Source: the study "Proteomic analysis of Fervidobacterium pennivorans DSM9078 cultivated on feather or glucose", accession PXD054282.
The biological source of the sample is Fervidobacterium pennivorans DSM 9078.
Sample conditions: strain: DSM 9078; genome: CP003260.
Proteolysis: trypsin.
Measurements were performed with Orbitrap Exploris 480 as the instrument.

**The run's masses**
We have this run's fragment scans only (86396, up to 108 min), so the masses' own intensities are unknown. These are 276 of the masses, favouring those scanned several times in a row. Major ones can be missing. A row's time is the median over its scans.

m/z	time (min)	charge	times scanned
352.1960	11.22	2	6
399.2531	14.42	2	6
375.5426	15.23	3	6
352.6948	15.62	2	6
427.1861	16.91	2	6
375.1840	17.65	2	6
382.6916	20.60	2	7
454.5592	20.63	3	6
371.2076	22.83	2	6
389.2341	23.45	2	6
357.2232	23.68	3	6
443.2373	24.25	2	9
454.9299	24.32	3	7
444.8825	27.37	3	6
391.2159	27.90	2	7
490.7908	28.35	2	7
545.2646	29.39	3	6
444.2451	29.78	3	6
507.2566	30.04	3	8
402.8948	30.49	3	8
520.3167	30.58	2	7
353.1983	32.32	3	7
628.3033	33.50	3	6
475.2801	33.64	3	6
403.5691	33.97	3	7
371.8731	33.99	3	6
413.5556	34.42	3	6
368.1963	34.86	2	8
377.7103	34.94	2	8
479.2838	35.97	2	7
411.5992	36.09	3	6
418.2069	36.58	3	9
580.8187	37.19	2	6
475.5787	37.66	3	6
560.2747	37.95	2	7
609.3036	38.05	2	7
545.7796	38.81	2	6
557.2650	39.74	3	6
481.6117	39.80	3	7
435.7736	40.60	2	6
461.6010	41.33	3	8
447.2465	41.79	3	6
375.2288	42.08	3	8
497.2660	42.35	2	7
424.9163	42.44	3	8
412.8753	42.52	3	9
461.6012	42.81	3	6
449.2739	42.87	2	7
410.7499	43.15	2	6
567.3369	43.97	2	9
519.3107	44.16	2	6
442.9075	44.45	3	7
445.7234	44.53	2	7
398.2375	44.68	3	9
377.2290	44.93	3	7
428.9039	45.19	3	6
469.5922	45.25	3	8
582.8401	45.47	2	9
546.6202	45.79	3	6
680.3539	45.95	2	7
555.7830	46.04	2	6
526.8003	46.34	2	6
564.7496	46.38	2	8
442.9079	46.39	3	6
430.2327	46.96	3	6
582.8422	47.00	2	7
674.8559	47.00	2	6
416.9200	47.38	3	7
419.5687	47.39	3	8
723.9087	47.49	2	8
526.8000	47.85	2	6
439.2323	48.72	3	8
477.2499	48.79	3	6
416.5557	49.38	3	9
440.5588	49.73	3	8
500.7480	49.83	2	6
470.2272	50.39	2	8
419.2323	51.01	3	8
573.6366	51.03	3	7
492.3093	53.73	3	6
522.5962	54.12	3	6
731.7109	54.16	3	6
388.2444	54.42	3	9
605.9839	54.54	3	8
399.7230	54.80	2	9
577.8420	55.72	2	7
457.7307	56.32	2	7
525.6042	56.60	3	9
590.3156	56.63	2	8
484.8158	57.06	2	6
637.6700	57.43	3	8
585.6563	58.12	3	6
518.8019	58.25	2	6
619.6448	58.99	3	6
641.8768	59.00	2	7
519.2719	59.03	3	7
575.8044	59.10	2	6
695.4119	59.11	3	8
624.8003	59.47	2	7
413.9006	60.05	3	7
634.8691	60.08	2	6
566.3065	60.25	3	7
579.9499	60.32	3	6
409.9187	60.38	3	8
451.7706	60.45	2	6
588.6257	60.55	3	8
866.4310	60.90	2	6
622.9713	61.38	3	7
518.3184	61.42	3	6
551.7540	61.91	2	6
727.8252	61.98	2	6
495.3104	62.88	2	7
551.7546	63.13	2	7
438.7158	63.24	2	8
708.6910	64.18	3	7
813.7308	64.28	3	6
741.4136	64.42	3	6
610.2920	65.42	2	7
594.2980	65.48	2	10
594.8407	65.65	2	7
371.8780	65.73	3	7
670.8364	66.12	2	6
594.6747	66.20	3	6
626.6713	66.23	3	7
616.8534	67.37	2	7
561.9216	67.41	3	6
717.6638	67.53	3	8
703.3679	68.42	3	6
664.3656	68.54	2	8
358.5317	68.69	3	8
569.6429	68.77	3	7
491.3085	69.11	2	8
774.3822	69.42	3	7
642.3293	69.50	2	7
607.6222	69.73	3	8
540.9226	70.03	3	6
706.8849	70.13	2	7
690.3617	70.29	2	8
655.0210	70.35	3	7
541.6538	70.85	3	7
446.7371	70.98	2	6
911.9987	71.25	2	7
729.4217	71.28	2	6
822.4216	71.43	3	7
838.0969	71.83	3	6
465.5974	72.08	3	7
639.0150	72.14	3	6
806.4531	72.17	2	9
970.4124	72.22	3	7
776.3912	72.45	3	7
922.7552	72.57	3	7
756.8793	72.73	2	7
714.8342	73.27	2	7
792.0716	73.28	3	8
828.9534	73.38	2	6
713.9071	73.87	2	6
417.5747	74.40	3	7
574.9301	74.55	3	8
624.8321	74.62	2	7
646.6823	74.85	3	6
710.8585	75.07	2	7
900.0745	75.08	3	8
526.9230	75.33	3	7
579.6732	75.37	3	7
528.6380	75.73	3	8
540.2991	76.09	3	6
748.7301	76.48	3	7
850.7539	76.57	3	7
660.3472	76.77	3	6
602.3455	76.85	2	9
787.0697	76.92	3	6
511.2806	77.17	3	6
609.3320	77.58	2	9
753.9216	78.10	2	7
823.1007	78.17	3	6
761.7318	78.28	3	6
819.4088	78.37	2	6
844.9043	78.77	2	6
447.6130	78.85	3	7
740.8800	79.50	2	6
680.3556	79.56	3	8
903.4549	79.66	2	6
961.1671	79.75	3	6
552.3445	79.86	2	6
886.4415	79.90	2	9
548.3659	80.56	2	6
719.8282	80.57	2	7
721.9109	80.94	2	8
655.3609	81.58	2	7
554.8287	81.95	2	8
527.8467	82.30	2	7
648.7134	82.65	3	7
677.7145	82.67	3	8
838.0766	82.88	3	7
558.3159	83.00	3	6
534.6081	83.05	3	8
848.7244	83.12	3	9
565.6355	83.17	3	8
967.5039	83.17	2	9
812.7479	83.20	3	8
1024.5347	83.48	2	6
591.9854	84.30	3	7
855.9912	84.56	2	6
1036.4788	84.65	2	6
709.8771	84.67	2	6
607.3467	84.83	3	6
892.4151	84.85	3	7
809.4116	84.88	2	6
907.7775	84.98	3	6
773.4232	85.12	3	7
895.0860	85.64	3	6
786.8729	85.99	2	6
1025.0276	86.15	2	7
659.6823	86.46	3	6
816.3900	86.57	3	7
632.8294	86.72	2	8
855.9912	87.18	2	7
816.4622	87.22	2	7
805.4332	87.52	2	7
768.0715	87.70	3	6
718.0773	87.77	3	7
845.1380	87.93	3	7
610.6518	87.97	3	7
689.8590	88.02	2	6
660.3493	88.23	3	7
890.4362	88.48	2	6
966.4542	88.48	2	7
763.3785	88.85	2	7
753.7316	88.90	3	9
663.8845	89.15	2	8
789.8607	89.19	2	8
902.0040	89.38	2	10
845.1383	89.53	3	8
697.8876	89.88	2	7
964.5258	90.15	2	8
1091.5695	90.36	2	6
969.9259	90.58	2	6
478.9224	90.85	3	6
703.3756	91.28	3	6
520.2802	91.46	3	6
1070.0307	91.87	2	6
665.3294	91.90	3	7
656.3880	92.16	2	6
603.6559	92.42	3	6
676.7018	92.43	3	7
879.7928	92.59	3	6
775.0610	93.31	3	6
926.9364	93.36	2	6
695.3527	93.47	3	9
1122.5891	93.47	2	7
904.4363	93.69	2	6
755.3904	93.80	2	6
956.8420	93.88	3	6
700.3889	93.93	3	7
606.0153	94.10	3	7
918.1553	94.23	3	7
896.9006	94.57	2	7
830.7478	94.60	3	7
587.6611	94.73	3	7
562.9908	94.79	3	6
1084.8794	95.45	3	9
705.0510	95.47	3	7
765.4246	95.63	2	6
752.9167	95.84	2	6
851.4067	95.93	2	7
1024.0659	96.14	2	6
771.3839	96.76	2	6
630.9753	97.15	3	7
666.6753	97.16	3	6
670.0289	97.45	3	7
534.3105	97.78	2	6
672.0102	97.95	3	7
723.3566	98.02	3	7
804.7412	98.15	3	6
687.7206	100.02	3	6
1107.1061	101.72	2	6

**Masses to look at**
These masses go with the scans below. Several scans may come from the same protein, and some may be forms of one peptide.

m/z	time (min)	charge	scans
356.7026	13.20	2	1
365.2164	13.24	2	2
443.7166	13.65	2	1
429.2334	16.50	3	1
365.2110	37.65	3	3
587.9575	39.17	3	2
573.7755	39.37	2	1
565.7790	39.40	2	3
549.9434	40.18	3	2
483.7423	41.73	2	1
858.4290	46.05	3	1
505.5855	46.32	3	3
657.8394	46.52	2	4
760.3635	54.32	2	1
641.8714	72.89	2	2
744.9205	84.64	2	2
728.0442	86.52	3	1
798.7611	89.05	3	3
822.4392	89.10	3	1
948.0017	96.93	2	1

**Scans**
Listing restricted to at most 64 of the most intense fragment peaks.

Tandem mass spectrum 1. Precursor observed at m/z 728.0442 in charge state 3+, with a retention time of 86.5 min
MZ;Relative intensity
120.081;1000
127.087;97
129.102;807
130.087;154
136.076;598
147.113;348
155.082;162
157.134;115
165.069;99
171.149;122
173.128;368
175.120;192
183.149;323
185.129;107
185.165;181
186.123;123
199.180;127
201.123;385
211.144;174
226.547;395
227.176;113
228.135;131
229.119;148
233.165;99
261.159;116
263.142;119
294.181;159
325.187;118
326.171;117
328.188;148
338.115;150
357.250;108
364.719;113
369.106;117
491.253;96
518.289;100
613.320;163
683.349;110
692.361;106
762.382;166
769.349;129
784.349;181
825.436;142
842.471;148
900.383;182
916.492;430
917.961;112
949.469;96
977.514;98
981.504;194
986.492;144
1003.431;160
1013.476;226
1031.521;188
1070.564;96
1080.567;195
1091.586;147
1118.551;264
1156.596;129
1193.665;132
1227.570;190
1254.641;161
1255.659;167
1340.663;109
Putative peptide: SGGTDTHLMLVDLNPLNVTGK (good, 90%)
Assignments:
129.102	y1-18
130.087	y1-17
147.113	y1
186.123	y2-18
364.719	y7^2
518.289	y5
769.349	b8
825.436	y8-17
842.471	y8
900.383	b9
981.504	b19-17^2
1013.476	b10
1070.564	y10
1227.570	b12
1340.663	b13

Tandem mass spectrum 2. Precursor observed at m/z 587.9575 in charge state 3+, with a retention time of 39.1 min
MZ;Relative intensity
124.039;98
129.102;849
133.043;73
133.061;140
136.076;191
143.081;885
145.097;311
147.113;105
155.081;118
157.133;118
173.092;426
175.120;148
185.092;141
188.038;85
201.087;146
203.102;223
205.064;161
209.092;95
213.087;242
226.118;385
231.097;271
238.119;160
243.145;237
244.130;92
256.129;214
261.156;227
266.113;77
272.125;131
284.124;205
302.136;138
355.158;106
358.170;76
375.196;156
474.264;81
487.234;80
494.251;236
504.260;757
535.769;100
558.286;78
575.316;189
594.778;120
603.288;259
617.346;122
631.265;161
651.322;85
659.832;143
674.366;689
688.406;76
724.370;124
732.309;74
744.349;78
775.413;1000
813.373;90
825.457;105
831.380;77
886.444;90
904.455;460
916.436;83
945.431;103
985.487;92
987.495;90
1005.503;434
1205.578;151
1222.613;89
Putative peptide: AAETALGYC[Carbamidomethyl]HITVNKN (firm, 99%)
Assignments:
133.043	imm(C(cam))
133.061	y1
136.076	imm(Y)
143.081	b2
243.145	y2-18
244.130	a3
261.156	y2
272.125	b3
284.124	internal-AET-18
302.136	internal-AET
355.158	b4-18
358.170	y3-17
375.196	y3
474.264	y4
558.286	y5-17
575.316	y5
594.778	y10-17^2
603.288	y10^2
651.322	y11-17^2
659.832	y11^2
688.406	y6
825.457	y7
985.487	y8
1205.578	y10

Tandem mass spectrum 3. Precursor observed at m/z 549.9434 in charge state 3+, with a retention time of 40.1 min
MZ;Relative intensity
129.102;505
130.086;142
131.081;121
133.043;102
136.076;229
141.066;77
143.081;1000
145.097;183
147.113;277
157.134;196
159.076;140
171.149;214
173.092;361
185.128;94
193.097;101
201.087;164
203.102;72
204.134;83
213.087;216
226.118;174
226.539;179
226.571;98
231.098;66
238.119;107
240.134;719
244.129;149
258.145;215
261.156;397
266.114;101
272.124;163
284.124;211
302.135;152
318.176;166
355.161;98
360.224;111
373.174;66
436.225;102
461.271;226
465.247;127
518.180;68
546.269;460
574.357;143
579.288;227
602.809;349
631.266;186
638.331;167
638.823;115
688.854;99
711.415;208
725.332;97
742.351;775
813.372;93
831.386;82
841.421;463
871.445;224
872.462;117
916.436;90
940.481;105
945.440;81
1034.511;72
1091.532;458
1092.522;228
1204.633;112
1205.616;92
Compared with scan 2, this peptide measures about 114.04 Da lighter. Shared peaks include that scan's b2 and b3. Shifted by that mass: scan 2's y2 to 147.113 (y1 here), y3 to 261.156 (y2 here), y4 to 360.224 (y3 here), y5 to 461.271 (y4 here), y6 to 574.357 (y5 here).
Putative peptide: AAETALGYC[Carbamidomethyl]HITVNK (firm, 99%)
Assignments:
129.102	y1-18
130.086	y1-17
131.081	y2^2
133.043	imm(C(cam))
136.076	imm(Y)
143.081	b2
145.097	internal-TA-28
147.113	y1
157.134	internal-AL-28
173.092	internal-TA
185.128	internal-AL
201.087	internal-AE
203.102	internal-ET-28
213.087	internal-ET-18
231.098	internal-ET
244.129	a3
261.156	y2
272.124	b3
284.124	internal-AET-18
302.135	internal-AET
355.161	b4-18
360.224	y3
373.174	b4
436.225	y7^2
461.271	y4
518.180	internal-GYC[Carbamidomethyl]H
546.269	y9^2
574.357	y5
602.809	y10^2
638.331	y11^2
688.854	y12^2
711.415	y6
742.351	b14-18^2
871.445	y7
1034.511	y8
1091.532	y9
Likely also present: GTVVYNFNGK, charge 2, m/z 549.78; its peaks: b2 159.076, y2 204.134, b3 258.145, y3 318.176, y4 465.247, y5 579.288, y7 841.421

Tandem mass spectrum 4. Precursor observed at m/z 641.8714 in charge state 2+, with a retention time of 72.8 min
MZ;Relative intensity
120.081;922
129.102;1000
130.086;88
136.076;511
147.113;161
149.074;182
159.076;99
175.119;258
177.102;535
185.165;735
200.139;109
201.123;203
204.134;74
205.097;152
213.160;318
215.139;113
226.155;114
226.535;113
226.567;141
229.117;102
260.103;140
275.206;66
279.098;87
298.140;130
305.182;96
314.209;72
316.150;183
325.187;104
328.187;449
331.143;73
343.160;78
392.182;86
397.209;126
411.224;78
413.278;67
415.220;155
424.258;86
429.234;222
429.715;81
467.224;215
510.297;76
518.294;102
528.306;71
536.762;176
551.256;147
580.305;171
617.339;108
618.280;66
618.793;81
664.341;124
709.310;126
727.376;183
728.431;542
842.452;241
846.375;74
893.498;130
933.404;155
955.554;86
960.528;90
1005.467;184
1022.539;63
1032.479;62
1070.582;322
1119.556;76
Against scan 1, this peptide measures about 899.38 Da lighter. Recurring here: that scan's y1, y5 and y10. Shifted by that mass: that scan's b12 to 328.187 (b3 here).
Putative peptide: LVDLNPLNVTGK (firm, 99%)
Assignments:
129.102	y1-18
130.086	y1-17
147.113	y1
185.165	a2
204.134	y2
213.160	b2
305.182	y3
325.187	internal-LNP
328.187	b3
343.160	internal-DLN
424.258	internal-PLNV
518.294	y5
728.431	y7
955.554	y9
1070.582	y10

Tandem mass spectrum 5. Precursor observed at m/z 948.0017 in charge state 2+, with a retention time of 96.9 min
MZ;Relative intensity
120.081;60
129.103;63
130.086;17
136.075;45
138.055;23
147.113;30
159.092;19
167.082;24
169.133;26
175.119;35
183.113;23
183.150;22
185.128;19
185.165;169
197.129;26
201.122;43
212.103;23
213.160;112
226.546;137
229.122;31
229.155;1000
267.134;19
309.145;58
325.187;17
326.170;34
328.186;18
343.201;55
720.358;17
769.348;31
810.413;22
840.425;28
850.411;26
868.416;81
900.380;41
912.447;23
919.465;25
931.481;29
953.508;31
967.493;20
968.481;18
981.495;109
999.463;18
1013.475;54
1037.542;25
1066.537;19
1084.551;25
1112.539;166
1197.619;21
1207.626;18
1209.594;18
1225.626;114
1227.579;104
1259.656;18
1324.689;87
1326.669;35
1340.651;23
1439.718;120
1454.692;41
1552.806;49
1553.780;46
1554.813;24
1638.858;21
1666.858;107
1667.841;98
Putative peptide: IVSGGTDTHLMLVDLNPL (firm, 99%)
Assignments:
185.165	a2
212.103	internal-NP
213.160	b2
229.155	y2
325.187	y3-18
326.170	y3-17
328.186	internal-LVD
343.201	y3
720.358	b14^2
840.425	a9
850.411	b9-18
868.416	b9
953.508	a10
981.495	b10
1084.551	a11
1112.539	b11
1225.626	b12
1324.689	b13
1439.718	b14
1552.806	b15
1638.858	a16
1666.858	b16

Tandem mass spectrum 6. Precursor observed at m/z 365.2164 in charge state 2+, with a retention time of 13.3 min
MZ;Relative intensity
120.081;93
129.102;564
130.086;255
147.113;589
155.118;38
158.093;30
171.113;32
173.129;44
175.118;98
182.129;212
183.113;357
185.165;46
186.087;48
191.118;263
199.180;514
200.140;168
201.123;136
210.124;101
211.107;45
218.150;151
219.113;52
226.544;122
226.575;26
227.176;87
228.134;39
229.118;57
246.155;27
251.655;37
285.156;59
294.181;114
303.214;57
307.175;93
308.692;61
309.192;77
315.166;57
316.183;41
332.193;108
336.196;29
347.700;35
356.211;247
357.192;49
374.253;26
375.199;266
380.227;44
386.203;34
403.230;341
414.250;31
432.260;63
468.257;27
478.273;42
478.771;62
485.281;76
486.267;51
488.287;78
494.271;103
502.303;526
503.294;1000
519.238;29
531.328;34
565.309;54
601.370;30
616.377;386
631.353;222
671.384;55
Putative peptide: QVVANAK (firm, 99%)
Assignments:
129.102	y1-18
130.086	y1-17
147.113	y1
200.140	a2
201.123	y2-17
210.124	b2-18
211.107	b2-17
218.150	y2
228.134	b2
251.655	y5^2
285.156	internal-VAN
309.192	b3-18
315.166	y3-17
332.193	y3
356.211	prec-18^2
380.227	b4-18
386.203	y4-17
403.230	y4
494.271	b5-18
502.303	y5
565.309	b6-18
601.370	y6

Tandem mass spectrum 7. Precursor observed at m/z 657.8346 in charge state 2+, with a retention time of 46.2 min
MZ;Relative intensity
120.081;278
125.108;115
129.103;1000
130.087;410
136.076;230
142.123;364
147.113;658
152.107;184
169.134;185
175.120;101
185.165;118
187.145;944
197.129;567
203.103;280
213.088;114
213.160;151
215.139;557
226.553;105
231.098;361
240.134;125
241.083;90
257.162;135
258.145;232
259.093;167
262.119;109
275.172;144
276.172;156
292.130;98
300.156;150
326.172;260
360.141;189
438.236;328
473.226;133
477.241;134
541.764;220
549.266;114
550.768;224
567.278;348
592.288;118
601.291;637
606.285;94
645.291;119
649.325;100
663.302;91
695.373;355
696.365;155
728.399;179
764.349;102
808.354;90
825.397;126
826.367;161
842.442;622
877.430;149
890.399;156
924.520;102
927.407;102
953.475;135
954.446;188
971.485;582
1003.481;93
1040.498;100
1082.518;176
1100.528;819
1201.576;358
Putative peptide: LTEEFKEYQK (firm, 99%)
Assignments:
120.081	imm(F)
129.103	y1-18
130.087	y1-17
136.076	imm(Y)
147.113	y1
187.145	a2
197.129	b2-18
203.103	internal-TE-28
213.088	internal-TE-18
215.139	b2
231.098	internal-TE
241.083	internal-EE-18
257.162	y2-18
258.145	y2-17
259.093	internal-EE
275.172	y2
276.172	internal-FK
292.130	internal-YQ
326.172	b3-18
360.141	internal-TEE
438.236	y3
473.226	b4
477.241	y7-18^2
541.764	y8-18^2
549.266	y4-18
550.768	y8^2
567.278	y4
592.288	y9-18^2
601.291	y9^2
649.325	prec-17^2
695.373	y5
842.442	y6
877.430	b7
953.475	y7-18
971.485	y7
1040.498	b8
1082.518	y8-18
1100.528	y8
1201.576	y9

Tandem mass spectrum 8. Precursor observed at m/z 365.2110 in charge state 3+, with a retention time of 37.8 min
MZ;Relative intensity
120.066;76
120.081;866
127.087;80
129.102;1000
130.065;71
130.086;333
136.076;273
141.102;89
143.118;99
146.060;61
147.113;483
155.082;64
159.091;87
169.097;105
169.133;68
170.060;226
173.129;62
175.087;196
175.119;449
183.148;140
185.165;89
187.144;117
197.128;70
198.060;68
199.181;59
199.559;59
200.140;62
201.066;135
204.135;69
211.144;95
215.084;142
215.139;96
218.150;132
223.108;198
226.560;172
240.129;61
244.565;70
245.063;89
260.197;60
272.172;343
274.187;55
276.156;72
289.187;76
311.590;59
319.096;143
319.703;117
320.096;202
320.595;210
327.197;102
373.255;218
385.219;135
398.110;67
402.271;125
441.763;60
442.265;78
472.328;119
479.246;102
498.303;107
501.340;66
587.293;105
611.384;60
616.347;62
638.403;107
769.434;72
Putative peptide: GGPLMHVIAAK (firm, 99%)
Assignments:
129.102	y1-18
130.086	y1-17
147.113	y1
200.140	y2-18
218.150	y2
289.187	y3
319.703	y6^2
327.197	y9^3
385.219	y7^2
402.271	y4
441.763	y8^2
501.340	y5
638.403	y6
769.434	y7

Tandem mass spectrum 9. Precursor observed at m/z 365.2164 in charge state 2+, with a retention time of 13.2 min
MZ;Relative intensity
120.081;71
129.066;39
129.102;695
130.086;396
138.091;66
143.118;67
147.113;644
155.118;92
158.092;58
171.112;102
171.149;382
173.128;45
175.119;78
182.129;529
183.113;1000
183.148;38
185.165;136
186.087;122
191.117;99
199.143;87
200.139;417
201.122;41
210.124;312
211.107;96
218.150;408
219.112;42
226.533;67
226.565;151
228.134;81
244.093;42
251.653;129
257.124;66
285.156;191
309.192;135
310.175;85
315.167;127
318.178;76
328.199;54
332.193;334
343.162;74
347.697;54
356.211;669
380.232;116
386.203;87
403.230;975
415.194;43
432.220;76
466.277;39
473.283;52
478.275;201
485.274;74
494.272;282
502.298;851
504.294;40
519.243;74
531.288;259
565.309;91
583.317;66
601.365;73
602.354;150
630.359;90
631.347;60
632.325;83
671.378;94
Same precursor as scan 6 and at about the same time. The peaks in common include scan 6's b2, y1, y2, y3, y4, y5, y5^2 and y6.
Putative peptide: QVVANAK (firm, 99%)
Assignments:
129.102	y1-18
130.086	y1-17
143.118	internal-VA-28
147.113	y1
158.092	internal-AN-28
171.112	internal-VA
171.149	internal-VV-28
186.087	internal-AN
199.143	internal-VV
200.139	a2
201.122	y2-17
210.124	b2-18
211.107	b2-17
218.150	y2
228.134	b2
251.653	y5^2
257.124	internal-ANA
285.156	internal-VAN
309.192	b3-18
310.175	b3-17
315.167	y3-17
332.193	y3
356.211	prec-18^2
380.232	b4-18
386.203	y4-17
403.230	y4
485.274	y5-17
494.272	b5-18
502.298	y5
565.309	b6-18
583.317	b6
601.365	y6

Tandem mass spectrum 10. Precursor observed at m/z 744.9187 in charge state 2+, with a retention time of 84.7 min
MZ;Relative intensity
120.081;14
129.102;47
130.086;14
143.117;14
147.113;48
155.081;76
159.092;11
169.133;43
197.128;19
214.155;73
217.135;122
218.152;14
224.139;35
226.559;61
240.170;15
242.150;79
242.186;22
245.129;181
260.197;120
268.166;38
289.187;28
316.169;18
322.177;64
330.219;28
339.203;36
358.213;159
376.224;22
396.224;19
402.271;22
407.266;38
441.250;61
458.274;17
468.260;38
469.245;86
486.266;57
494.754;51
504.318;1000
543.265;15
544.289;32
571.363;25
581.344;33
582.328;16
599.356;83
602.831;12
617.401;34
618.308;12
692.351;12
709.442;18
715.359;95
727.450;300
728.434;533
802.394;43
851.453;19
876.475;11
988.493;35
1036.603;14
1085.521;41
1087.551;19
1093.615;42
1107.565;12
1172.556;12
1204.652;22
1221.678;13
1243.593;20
Relative to scan 8, the neutral mass is about 395.21 Da heavier. The peaks in common include scan 8's y1, y2, y3 and y4.
Putative peptide: PGIQGGPLMHVIAAK (good, 90%)
Assignments:
129.102	y1-18
130.086	y1-17
147.113	y1
155.081	b2
218.152	y2
240.170	a3
268.166	b3
289.187	y3
396.224	b4
402.271	y4
494.754	b10^2
544.289	b11^2
602.831	y12-17^2
1036.603	y10
1093.615	y11
1204.652	y12-17
1221.678	y12

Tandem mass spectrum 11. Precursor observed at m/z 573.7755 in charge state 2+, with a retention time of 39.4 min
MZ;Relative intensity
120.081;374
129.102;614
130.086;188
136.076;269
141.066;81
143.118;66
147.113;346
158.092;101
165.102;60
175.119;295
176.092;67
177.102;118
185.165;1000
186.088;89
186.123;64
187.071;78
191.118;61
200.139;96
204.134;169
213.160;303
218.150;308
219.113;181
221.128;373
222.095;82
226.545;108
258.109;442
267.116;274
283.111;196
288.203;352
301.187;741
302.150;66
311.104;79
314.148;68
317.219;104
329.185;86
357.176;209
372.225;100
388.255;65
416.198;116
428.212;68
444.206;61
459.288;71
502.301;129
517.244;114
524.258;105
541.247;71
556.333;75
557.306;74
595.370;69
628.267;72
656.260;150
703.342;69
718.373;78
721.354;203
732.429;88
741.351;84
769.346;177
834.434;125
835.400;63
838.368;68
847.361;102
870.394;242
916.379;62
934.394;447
Putative peptide: IVSGGTDTHLM[Oxidation] (speculative, 30%) or IVSGGTDTH[Oxidation]LM (speculative, 25%)
Assignments for the first candidate:
185.165	a2
213.160	b2
416.198	y3
517.244	y4
847.361	y8
870.394	y9-64
916.379	y9-18
934.394	y9

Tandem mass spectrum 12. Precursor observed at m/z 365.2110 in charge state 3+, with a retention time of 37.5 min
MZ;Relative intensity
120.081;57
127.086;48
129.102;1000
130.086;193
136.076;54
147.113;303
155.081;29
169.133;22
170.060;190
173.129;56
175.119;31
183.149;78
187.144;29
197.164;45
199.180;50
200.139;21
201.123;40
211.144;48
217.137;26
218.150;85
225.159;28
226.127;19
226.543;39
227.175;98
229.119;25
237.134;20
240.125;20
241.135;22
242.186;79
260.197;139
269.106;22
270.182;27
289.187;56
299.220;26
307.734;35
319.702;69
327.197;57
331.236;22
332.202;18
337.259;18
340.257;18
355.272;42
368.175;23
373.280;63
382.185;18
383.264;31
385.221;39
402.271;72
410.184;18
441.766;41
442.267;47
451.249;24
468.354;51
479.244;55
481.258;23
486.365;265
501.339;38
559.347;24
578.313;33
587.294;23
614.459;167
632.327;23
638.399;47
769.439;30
The same precursor as scan 8 and at about the same time. Recurring here: scan 8's y4, y5, y6, y6^2, y7, y7^2, y8^2 and y9^3.
Putative peptide: GGPLMHVIAAK (firm, 99%)
Assignments:
129.102	y1-18
130.086	y1-17
147.113	y1
200.139	y2-18
201.123	y2-17
218.150	y2
289.187	y3
319.702	y6^2
327.197	y9^3
368.175	internal-MHV
385.221	y7^2
402.271	y4
441.766	y8^2
479.244	internal-PLMH
481.258	internal-LMHV
501.339	y5
578.313	internal-PLMHV
638.399	y6
769.439	y7

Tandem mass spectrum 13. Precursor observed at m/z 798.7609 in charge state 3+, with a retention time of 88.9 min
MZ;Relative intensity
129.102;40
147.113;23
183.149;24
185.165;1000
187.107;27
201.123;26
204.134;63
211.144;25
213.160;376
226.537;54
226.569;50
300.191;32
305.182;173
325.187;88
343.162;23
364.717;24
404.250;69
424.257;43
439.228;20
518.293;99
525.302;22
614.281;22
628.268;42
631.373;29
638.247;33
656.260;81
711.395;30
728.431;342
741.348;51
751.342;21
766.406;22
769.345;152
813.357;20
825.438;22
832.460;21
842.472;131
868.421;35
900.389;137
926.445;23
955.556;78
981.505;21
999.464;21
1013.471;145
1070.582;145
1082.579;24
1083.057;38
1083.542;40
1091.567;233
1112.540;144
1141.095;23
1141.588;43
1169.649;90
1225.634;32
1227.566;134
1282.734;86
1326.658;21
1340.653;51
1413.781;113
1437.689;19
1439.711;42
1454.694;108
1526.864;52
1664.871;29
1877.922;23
Against scan 1, this peptide measures about 212.15 Da heavier. The peaks in common include that scan's y1, y5, y7^2, y8 and y10. Moved by the same mass: that scan's b8 to 981.505 (b10 here), b9 to 1112.540 (b11 here), b10 to 1225.634 (b12 here), b12 to 1439.711 (b14 here).
Putative peptide: IVSGGTDTHLMLVDLNPLNVTGK (firm, 99%)
Assignments:
129.102	y1-18
147.113	y1
183.149	internal-PL-28
185.165	a2
187.107	y2-17
201.123	internal-VT
204.134	y2
211.144	internal-PL
213.160	b2
300.191	b3
305.182	y3
325.187	internal-LNP
343.162	internal-DLN
364.717	y7^2
404.250	y4
424.257	internal-PLNV
439.228	internal-NPLN
518.293	y5
525.302	internal-PLNVT
631.373	y6
711.395	y7-17
728.431	y7
825.438	y8-17
832.460	y15^2
842.472	y8
868.421	b9
955.556	y9
981.505	b10
1070.582	y10
1083.057	y21-17^2
1091.567	y21^2
1112.540	b11
1141.095	y22^2
1141.588	y22^2 isotope
1169.649	y11
1225.634	b12
1282.734	y12
1413.781	y13
1439.711	b14
1526.864	y14

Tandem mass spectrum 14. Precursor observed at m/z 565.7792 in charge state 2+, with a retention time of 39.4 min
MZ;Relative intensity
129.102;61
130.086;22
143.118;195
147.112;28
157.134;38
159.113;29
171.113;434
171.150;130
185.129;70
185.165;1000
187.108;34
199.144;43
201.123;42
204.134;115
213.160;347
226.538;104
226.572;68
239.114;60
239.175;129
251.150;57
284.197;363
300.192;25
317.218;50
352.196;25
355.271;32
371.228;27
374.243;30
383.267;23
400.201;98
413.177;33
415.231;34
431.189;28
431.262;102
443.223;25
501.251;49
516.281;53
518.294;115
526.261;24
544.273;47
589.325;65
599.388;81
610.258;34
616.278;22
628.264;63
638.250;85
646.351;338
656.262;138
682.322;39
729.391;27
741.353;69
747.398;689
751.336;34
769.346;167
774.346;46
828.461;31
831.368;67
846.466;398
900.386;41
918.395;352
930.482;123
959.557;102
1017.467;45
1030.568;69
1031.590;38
Putative peptide: IVSGGTDTHLM (firm, 99%)
Assignments:
185.165	a2
213.160	b2
300.192	b3
352.196	internal-THL
400.201	y3
501.251	y4
616.278	y5
774.346	y7
831.368	y8
900.386	y9-18
918.395	y9
1017.467	y10

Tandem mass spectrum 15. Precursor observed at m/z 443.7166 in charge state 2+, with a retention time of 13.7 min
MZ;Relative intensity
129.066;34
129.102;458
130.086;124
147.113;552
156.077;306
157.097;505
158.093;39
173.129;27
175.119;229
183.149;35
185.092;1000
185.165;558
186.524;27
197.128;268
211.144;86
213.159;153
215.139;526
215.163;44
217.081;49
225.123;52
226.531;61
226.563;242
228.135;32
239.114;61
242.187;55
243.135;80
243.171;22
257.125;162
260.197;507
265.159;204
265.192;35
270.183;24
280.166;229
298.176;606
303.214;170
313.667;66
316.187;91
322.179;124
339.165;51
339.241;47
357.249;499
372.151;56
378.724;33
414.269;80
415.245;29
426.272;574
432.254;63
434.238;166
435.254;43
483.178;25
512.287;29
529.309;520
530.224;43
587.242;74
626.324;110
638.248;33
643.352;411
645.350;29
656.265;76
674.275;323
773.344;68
Relative to scan 14, this peptide measures about 244.13 Da lighter. Recurring here: scan 14's b2. Shifted by that mass: scan 14's y3 to 156.077 (y1 here), y4 to 257.125 (y2 here), y5 to 372.151 (y3 here), y7 to 530.224 (y5 here), y8 to 587.242 (y6 here).
Putative peptide: IVSGGTDTH (good, 95%)
Assignments:
156.077	y1
185.165	a2
213.159	b2
239.114	y2-18
257.125	y2
372.151	y3
530.224	y5
587.242	y6
656.265	y7-18
674.275	y7
773.344	y8

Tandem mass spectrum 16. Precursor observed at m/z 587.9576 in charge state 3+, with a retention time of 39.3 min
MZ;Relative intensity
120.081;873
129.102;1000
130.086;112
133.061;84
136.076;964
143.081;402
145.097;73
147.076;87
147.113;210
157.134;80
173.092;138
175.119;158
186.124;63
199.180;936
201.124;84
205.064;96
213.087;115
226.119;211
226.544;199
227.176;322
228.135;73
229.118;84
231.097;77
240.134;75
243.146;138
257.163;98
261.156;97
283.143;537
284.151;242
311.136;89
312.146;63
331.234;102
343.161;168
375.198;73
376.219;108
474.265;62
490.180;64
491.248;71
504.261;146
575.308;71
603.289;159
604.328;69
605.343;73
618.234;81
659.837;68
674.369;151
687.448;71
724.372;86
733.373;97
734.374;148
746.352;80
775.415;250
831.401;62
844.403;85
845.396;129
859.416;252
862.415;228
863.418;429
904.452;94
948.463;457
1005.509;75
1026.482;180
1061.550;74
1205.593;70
Same precursor as scan 2 and at about the same time. Shared peaks include scan 2's y1, y2, y3, y4, y5, y10, y10^2 and y11^2.
Putative peptide: AAETALGYC[Carbamidomethyl]HITVNKN (good, 95%)
Assignments:
133.061	y1
136.076	imm(Y)
143.081	b2
243.146	y2-18
261.156	y2
375.198	y3
474.265	y4
575.308	y5
603.289	y10^2
659.837	y11^2
1205.593	y10

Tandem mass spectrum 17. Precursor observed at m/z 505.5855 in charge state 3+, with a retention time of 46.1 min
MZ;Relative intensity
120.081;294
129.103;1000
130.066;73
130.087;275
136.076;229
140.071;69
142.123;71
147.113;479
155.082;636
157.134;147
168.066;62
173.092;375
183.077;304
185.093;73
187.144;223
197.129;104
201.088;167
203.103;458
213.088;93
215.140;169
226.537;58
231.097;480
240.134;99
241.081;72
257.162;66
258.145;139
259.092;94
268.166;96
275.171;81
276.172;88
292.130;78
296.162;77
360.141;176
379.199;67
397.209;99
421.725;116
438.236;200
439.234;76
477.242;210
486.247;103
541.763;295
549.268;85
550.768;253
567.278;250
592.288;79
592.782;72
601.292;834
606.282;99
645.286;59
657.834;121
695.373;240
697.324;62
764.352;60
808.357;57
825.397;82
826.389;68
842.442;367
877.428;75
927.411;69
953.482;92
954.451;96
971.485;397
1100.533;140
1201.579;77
Compared with scan 7, this peptide measures about 200.08 Da heavier. Shared peaks include scan 7's y4, y5, y6, y7, y8, y8^2, y9 and y9^2.
Putative peptide: EALTEEFKEYQK (firm, 99%)
Assignments:
120.081	imm(F)
129.103	y1-18
130.087	y1-17
136.076	imm(Y)
147.113	y1
173.092	a2
183.077	b2-18
187.144	internal-LT-28
197.129	internal-LT-18
201.088	b2
203.103	internal-TE-28
213.088	internal-TE-18
215.140	internal-LT
231.097	internal-TE
241.081	internal-EE-18
257.162	y2-18
258.145	y2-17
259.092	internal-EE
275.171	y2
276.172	internal-FK
292.130	internal-YQ
296.162	b3-18
360.141	internal-TEE
397.209	b4-18
421.725	y6^2
438.236	y3
477.242	y7-18^2
486.247	y7^2
541.763	y8-18^2
549.268	y4-18
550.768	y8^2
567.278	y4
592.288	y9-18^2
592.782	y9-17^2
601.292	y9^2
657.834	y10^2
695.373	y5
842.442	y6
953.482	y7-18
954.451	y7-17
971.485	y7
1100.533	y8
1201.579	y9

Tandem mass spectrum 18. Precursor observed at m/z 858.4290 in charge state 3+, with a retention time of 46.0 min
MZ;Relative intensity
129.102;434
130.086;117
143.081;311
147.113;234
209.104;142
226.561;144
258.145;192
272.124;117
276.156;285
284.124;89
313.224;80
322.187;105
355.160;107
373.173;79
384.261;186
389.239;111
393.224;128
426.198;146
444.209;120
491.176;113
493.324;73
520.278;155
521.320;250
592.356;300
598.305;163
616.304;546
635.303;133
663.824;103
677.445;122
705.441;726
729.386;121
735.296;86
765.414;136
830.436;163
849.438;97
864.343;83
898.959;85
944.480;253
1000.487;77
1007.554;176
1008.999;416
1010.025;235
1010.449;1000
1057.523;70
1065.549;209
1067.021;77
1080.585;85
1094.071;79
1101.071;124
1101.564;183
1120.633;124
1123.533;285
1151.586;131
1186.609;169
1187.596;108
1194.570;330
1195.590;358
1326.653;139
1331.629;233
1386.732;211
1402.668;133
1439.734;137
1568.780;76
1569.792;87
Compared with scan 16, this peptide measures about 811.41 Da heavier. Shared peaks include scan 16's b2. Shifted by that mass, divided by the ion's charge: scan 16's y1 to 944.480 (y8 here), y3 to 1186.609 (y10 here), y5 to 1386.732 (y12 here), y10^2 to 1008.999 (y17^2 here), y11^2 to 1065.549 (y18^2 here).
Putative peptide: AAETALGYC[Carbamidomethyl]HITVNKNTIPNETR (firm, 99%)
Assignments:
143.081	b2
272.124	b3
355.160	b4-18
373.173	b4
426.198	b5-18
444.209	b5
616.304	y5
729.386	y6
830.436	y7
898.959	y15^2
944.480	y8
1000.487	y17-17^2
1008.999	y17^2
1065.549	y18^2
1101.071	y19^2
1101.564	y19^2 isotope
1151.586	y20^2
1186.609	y10
1386.732	y12
Likely also present: KAIAHAIPYDDMLEK, charge 2, m/z 857.94; its peaks: y1 147.113, y2 276.156, b3 313.224, b4 384.261, y3 389.239, y4 520.278, b5 521.320, b6 592.356, y5 635.303, b7 705.441, y8 1010.449, b10 1080.585, y9 1123.533, y10 1194.570, b12 1326.653, y11 1331.629, y12 1402.668, b13 1439.734, b14 1568.780

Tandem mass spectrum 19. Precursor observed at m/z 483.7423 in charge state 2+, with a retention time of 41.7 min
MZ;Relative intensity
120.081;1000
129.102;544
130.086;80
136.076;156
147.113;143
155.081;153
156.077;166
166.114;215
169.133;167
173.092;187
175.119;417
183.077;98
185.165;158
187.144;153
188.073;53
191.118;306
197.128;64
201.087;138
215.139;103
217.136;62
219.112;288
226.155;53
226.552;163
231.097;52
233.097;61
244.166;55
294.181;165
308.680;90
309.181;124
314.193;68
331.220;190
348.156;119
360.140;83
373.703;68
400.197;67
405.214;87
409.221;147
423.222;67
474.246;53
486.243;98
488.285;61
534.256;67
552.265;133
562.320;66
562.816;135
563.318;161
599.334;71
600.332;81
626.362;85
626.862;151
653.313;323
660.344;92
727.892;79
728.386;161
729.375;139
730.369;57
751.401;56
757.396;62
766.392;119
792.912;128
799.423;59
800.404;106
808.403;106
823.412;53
Against scan 17, this peptide measures about 548.26 Da lighter. Shared peaks include scan 17's b2 and y1. Moved by the same mass: scan 17's y6 to 294.181 (y2 here), y7 to 423.222 (y3 here), y8 to 552.265 (y4 here), y9 to 653.313 (y5 here).
Putative peptide: EALTEEFK (firm, 99%)
Assignments:
120.081	imm(F)
129.102	y1-18
130.086	y1-17
147.113	y1
173.092	a2
183.077	b2-18
201.087	b2
294.181	y2
360.140	internal-TEE
405.214	y3-18
423.222	y3
534.256	y4-18
552.265	y4
653.313	y5
766.392	y6

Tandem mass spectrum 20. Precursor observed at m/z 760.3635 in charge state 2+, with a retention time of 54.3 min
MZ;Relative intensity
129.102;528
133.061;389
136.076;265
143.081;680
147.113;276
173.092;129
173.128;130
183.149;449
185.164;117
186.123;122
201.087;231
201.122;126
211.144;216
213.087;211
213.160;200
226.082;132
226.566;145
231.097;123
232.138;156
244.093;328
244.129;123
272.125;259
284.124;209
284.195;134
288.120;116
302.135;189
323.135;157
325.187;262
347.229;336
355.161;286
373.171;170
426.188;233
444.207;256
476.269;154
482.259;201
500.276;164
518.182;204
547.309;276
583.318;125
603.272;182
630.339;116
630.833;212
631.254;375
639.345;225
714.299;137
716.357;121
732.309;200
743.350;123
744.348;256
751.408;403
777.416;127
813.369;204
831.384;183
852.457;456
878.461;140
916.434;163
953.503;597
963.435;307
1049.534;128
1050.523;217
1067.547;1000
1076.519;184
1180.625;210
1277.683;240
Against scan 3, the neutral mass is about 128.10 Da lighter. Recurring here: that scan's b2, b3 and b4. Moved by the same mass: that scan's y2 to 133.061 (y1 here), y6 to 583.318 (y5 here), y7 to 743.350 (y6 here), y9 to 963.435 (y8 here).
Putative peptide: AAETALGYC[Carbamidomethyl]HITVN (firm, 99%)
Assignments:
133.061	y1
136.076	imm(Y)
143.081	b2
244.129	a3
272.125	b3
284.124	internal-AET-18
302.135	internal-AET
355.161	b4-18
373.171	b4
444.207	b5
518.182	internal-GYC[Carbamidomethyl]H
583.318	y5
743.350	y6
963.435	y8
1076.519	y9

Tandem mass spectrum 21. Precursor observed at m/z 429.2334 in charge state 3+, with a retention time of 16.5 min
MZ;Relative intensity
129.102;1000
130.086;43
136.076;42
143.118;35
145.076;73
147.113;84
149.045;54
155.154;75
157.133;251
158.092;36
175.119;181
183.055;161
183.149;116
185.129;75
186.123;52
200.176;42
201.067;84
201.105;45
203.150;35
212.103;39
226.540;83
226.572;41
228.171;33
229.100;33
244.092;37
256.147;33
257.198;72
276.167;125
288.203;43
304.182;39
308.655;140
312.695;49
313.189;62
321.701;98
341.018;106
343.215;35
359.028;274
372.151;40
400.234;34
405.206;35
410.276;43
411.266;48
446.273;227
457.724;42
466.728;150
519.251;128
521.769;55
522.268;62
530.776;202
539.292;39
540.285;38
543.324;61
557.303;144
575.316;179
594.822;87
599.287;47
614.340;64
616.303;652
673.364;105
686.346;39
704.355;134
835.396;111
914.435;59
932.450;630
Putative peptide: VNKNTIPNETR (firm, 99%)
Assignments:
158.092	y1-17
175.119	y1
186.123	a2
276.167	y2
308.655	y5^2
405.206	y3
519.251	y4
539.292	b5-18
557.303	b5
616.303	y5

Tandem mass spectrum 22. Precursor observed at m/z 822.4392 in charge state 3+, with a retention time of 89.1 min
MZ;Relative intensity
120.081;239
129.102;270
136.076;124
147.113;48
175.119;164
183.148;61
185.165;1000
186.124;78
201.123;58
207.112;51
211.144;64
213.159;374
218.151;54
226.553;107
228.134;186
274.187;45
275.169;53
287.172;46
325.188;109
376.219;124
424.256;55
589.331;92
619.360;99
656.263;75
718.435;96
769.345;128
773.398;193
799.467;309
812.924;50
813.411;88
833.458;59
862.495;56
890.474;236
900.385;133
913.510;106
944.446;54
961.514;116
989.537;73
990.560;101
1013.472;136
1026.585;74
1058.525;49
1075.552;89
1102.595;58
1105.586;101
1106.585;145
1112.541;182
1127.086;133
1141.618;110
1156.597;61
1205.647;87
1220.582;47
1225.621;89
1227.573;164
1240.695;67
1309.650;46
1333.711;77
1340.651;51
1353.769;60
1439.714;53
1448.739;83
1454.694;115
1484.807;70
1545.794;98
Relative to scan 13, this peptide measures about 71.03 Da heavier. Recurring here: scan 13's b2, b11, b12 and b14. Shifted by that mass: that scan's y1 to 218.151 (y2 here), y2 to 275.169 (y3 here), y3 to 376.219 (y4 here), y5 to 589.331 (y6 here), y7 to 799.467 (y8 here).
Putative peptide: IVSGGTDTHLMLVDLNPLNVTGKA (firm, 99%)
Assignments:
185.165	a2
201.123	y2-17
213.159	b2
218.151	y2
275.169	y3
287.172	internal-TGK
325.188	internal-LNP
376.219	y4
424.256	internal-PLNV
589.331	y6
799.467	y8
913.510	y9
1026.585	y10
1112.541	b11
1127.086	y22^2
1141.618	y11
1225.621	b12
1240.695	y12
1353.769	y13
1439.714	b14
1484.807	y14

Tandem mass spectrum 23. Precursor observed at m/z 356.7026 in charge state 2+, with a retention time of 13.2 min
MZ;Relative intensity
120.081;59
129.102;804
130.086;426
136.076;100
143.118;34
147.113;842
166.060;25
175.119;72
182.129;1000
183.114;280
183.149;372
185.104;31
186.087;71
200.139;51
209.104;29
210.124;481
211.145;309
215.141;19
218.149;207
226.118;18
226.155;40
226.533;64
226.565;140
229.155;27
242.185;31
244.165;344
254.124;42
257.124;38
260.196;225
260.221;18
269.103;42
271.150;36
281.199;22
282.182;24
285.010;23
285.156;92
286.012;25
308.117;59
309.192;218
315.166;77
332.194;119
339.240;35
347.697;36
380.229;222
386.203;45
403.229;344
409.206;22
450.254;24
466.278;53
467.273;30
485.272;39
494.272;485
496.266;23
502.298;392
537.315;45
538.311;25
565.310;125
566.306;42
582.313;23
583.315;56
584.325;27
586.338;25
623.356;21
Against scan 6, the neutral mass is about 17.03 Da lighter. Recurring here: scan 6's y1, y2, y3, y4 and y5.
Putative peptide: [Gln->pyro-Glu]-QVVANAK (firm, 99%)
Assignments:
129.102	y1-18
130.086	y1-17
147.113	y1
183.114	a2
200.139	y2-18
218.149	y2
257.124	internal-ANA
282.182	a3
285.156	internal-VAN
315.166	y3-17
332.194	y3
347.697	prec-18^2
386.203	y4-17
403.229	y4
485.272	y5-17
502.298	y5

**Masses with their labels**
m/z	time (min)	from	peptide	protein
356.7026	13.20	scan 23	[Gln->pyro-Glu]-QVVANAK	glyA
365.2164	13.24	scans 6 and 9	QVVANAK	glyA
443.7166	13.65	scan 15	IVSGGTDTH	glyA
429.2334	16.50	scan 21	VNKNTIPNETR	glyA
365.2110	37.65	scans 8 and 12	GGPLMHVIAAK	glyA
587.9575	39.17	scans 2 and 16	AAETALGYC[Carbamidomethyl]HITVNKN	glyA
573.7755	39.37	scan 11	IVSGGTDTHLM[Oxidation] (only a guess)	glyA, if the peptide is right
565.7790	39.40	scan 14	IVSGGTDTHLM	glyA
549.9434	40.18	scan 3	AAETALGYC[Carbamidomethyl]HITVNK	glyA
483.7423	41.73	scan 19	EALTEEFK	glyA
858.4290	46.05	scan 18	AAETALGYC[Carbamidomethyl]HITVNKNTIPNETR	glyA
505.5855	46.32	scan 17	EALTEEFKEYQK	glyA
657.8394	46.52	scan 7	LTEEFKEYQK	glyA
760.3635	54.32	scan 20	AAETALGYC[Carbamidomethyl]HITVN	glyA
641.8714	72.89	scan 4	LVDLNPLNVTGK	glyA
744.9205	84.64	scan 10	PGIQGGPLMHVIAAK	glyA
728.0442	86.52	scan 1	SGGTDTHLMLVDLNPLNVTGK	glyA
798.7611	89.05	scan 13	IVSGGTDTHLMLVDLNPLNVTGK	glyA
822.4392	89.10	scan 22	IVSGGTDTHLMLVDLNPLNVTGKA	glyA
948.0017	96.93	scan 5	IVSGGTDTHLMLVDLNPL	glyA

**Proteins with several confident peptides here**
- Scans 1, 2, 3, 4, 5, 6, 7, 8, 9, 10, 12, 13, 14, 15, 16, 17, 18, 19, 20, 21, 22 and 23: 18 peptides of Serine hydroxymethyltransferase (glyA, H9UAC1). These scans cover residues 254-268, 274-292 and 305-350 of its 425 residues. Scan 11 may belong here too.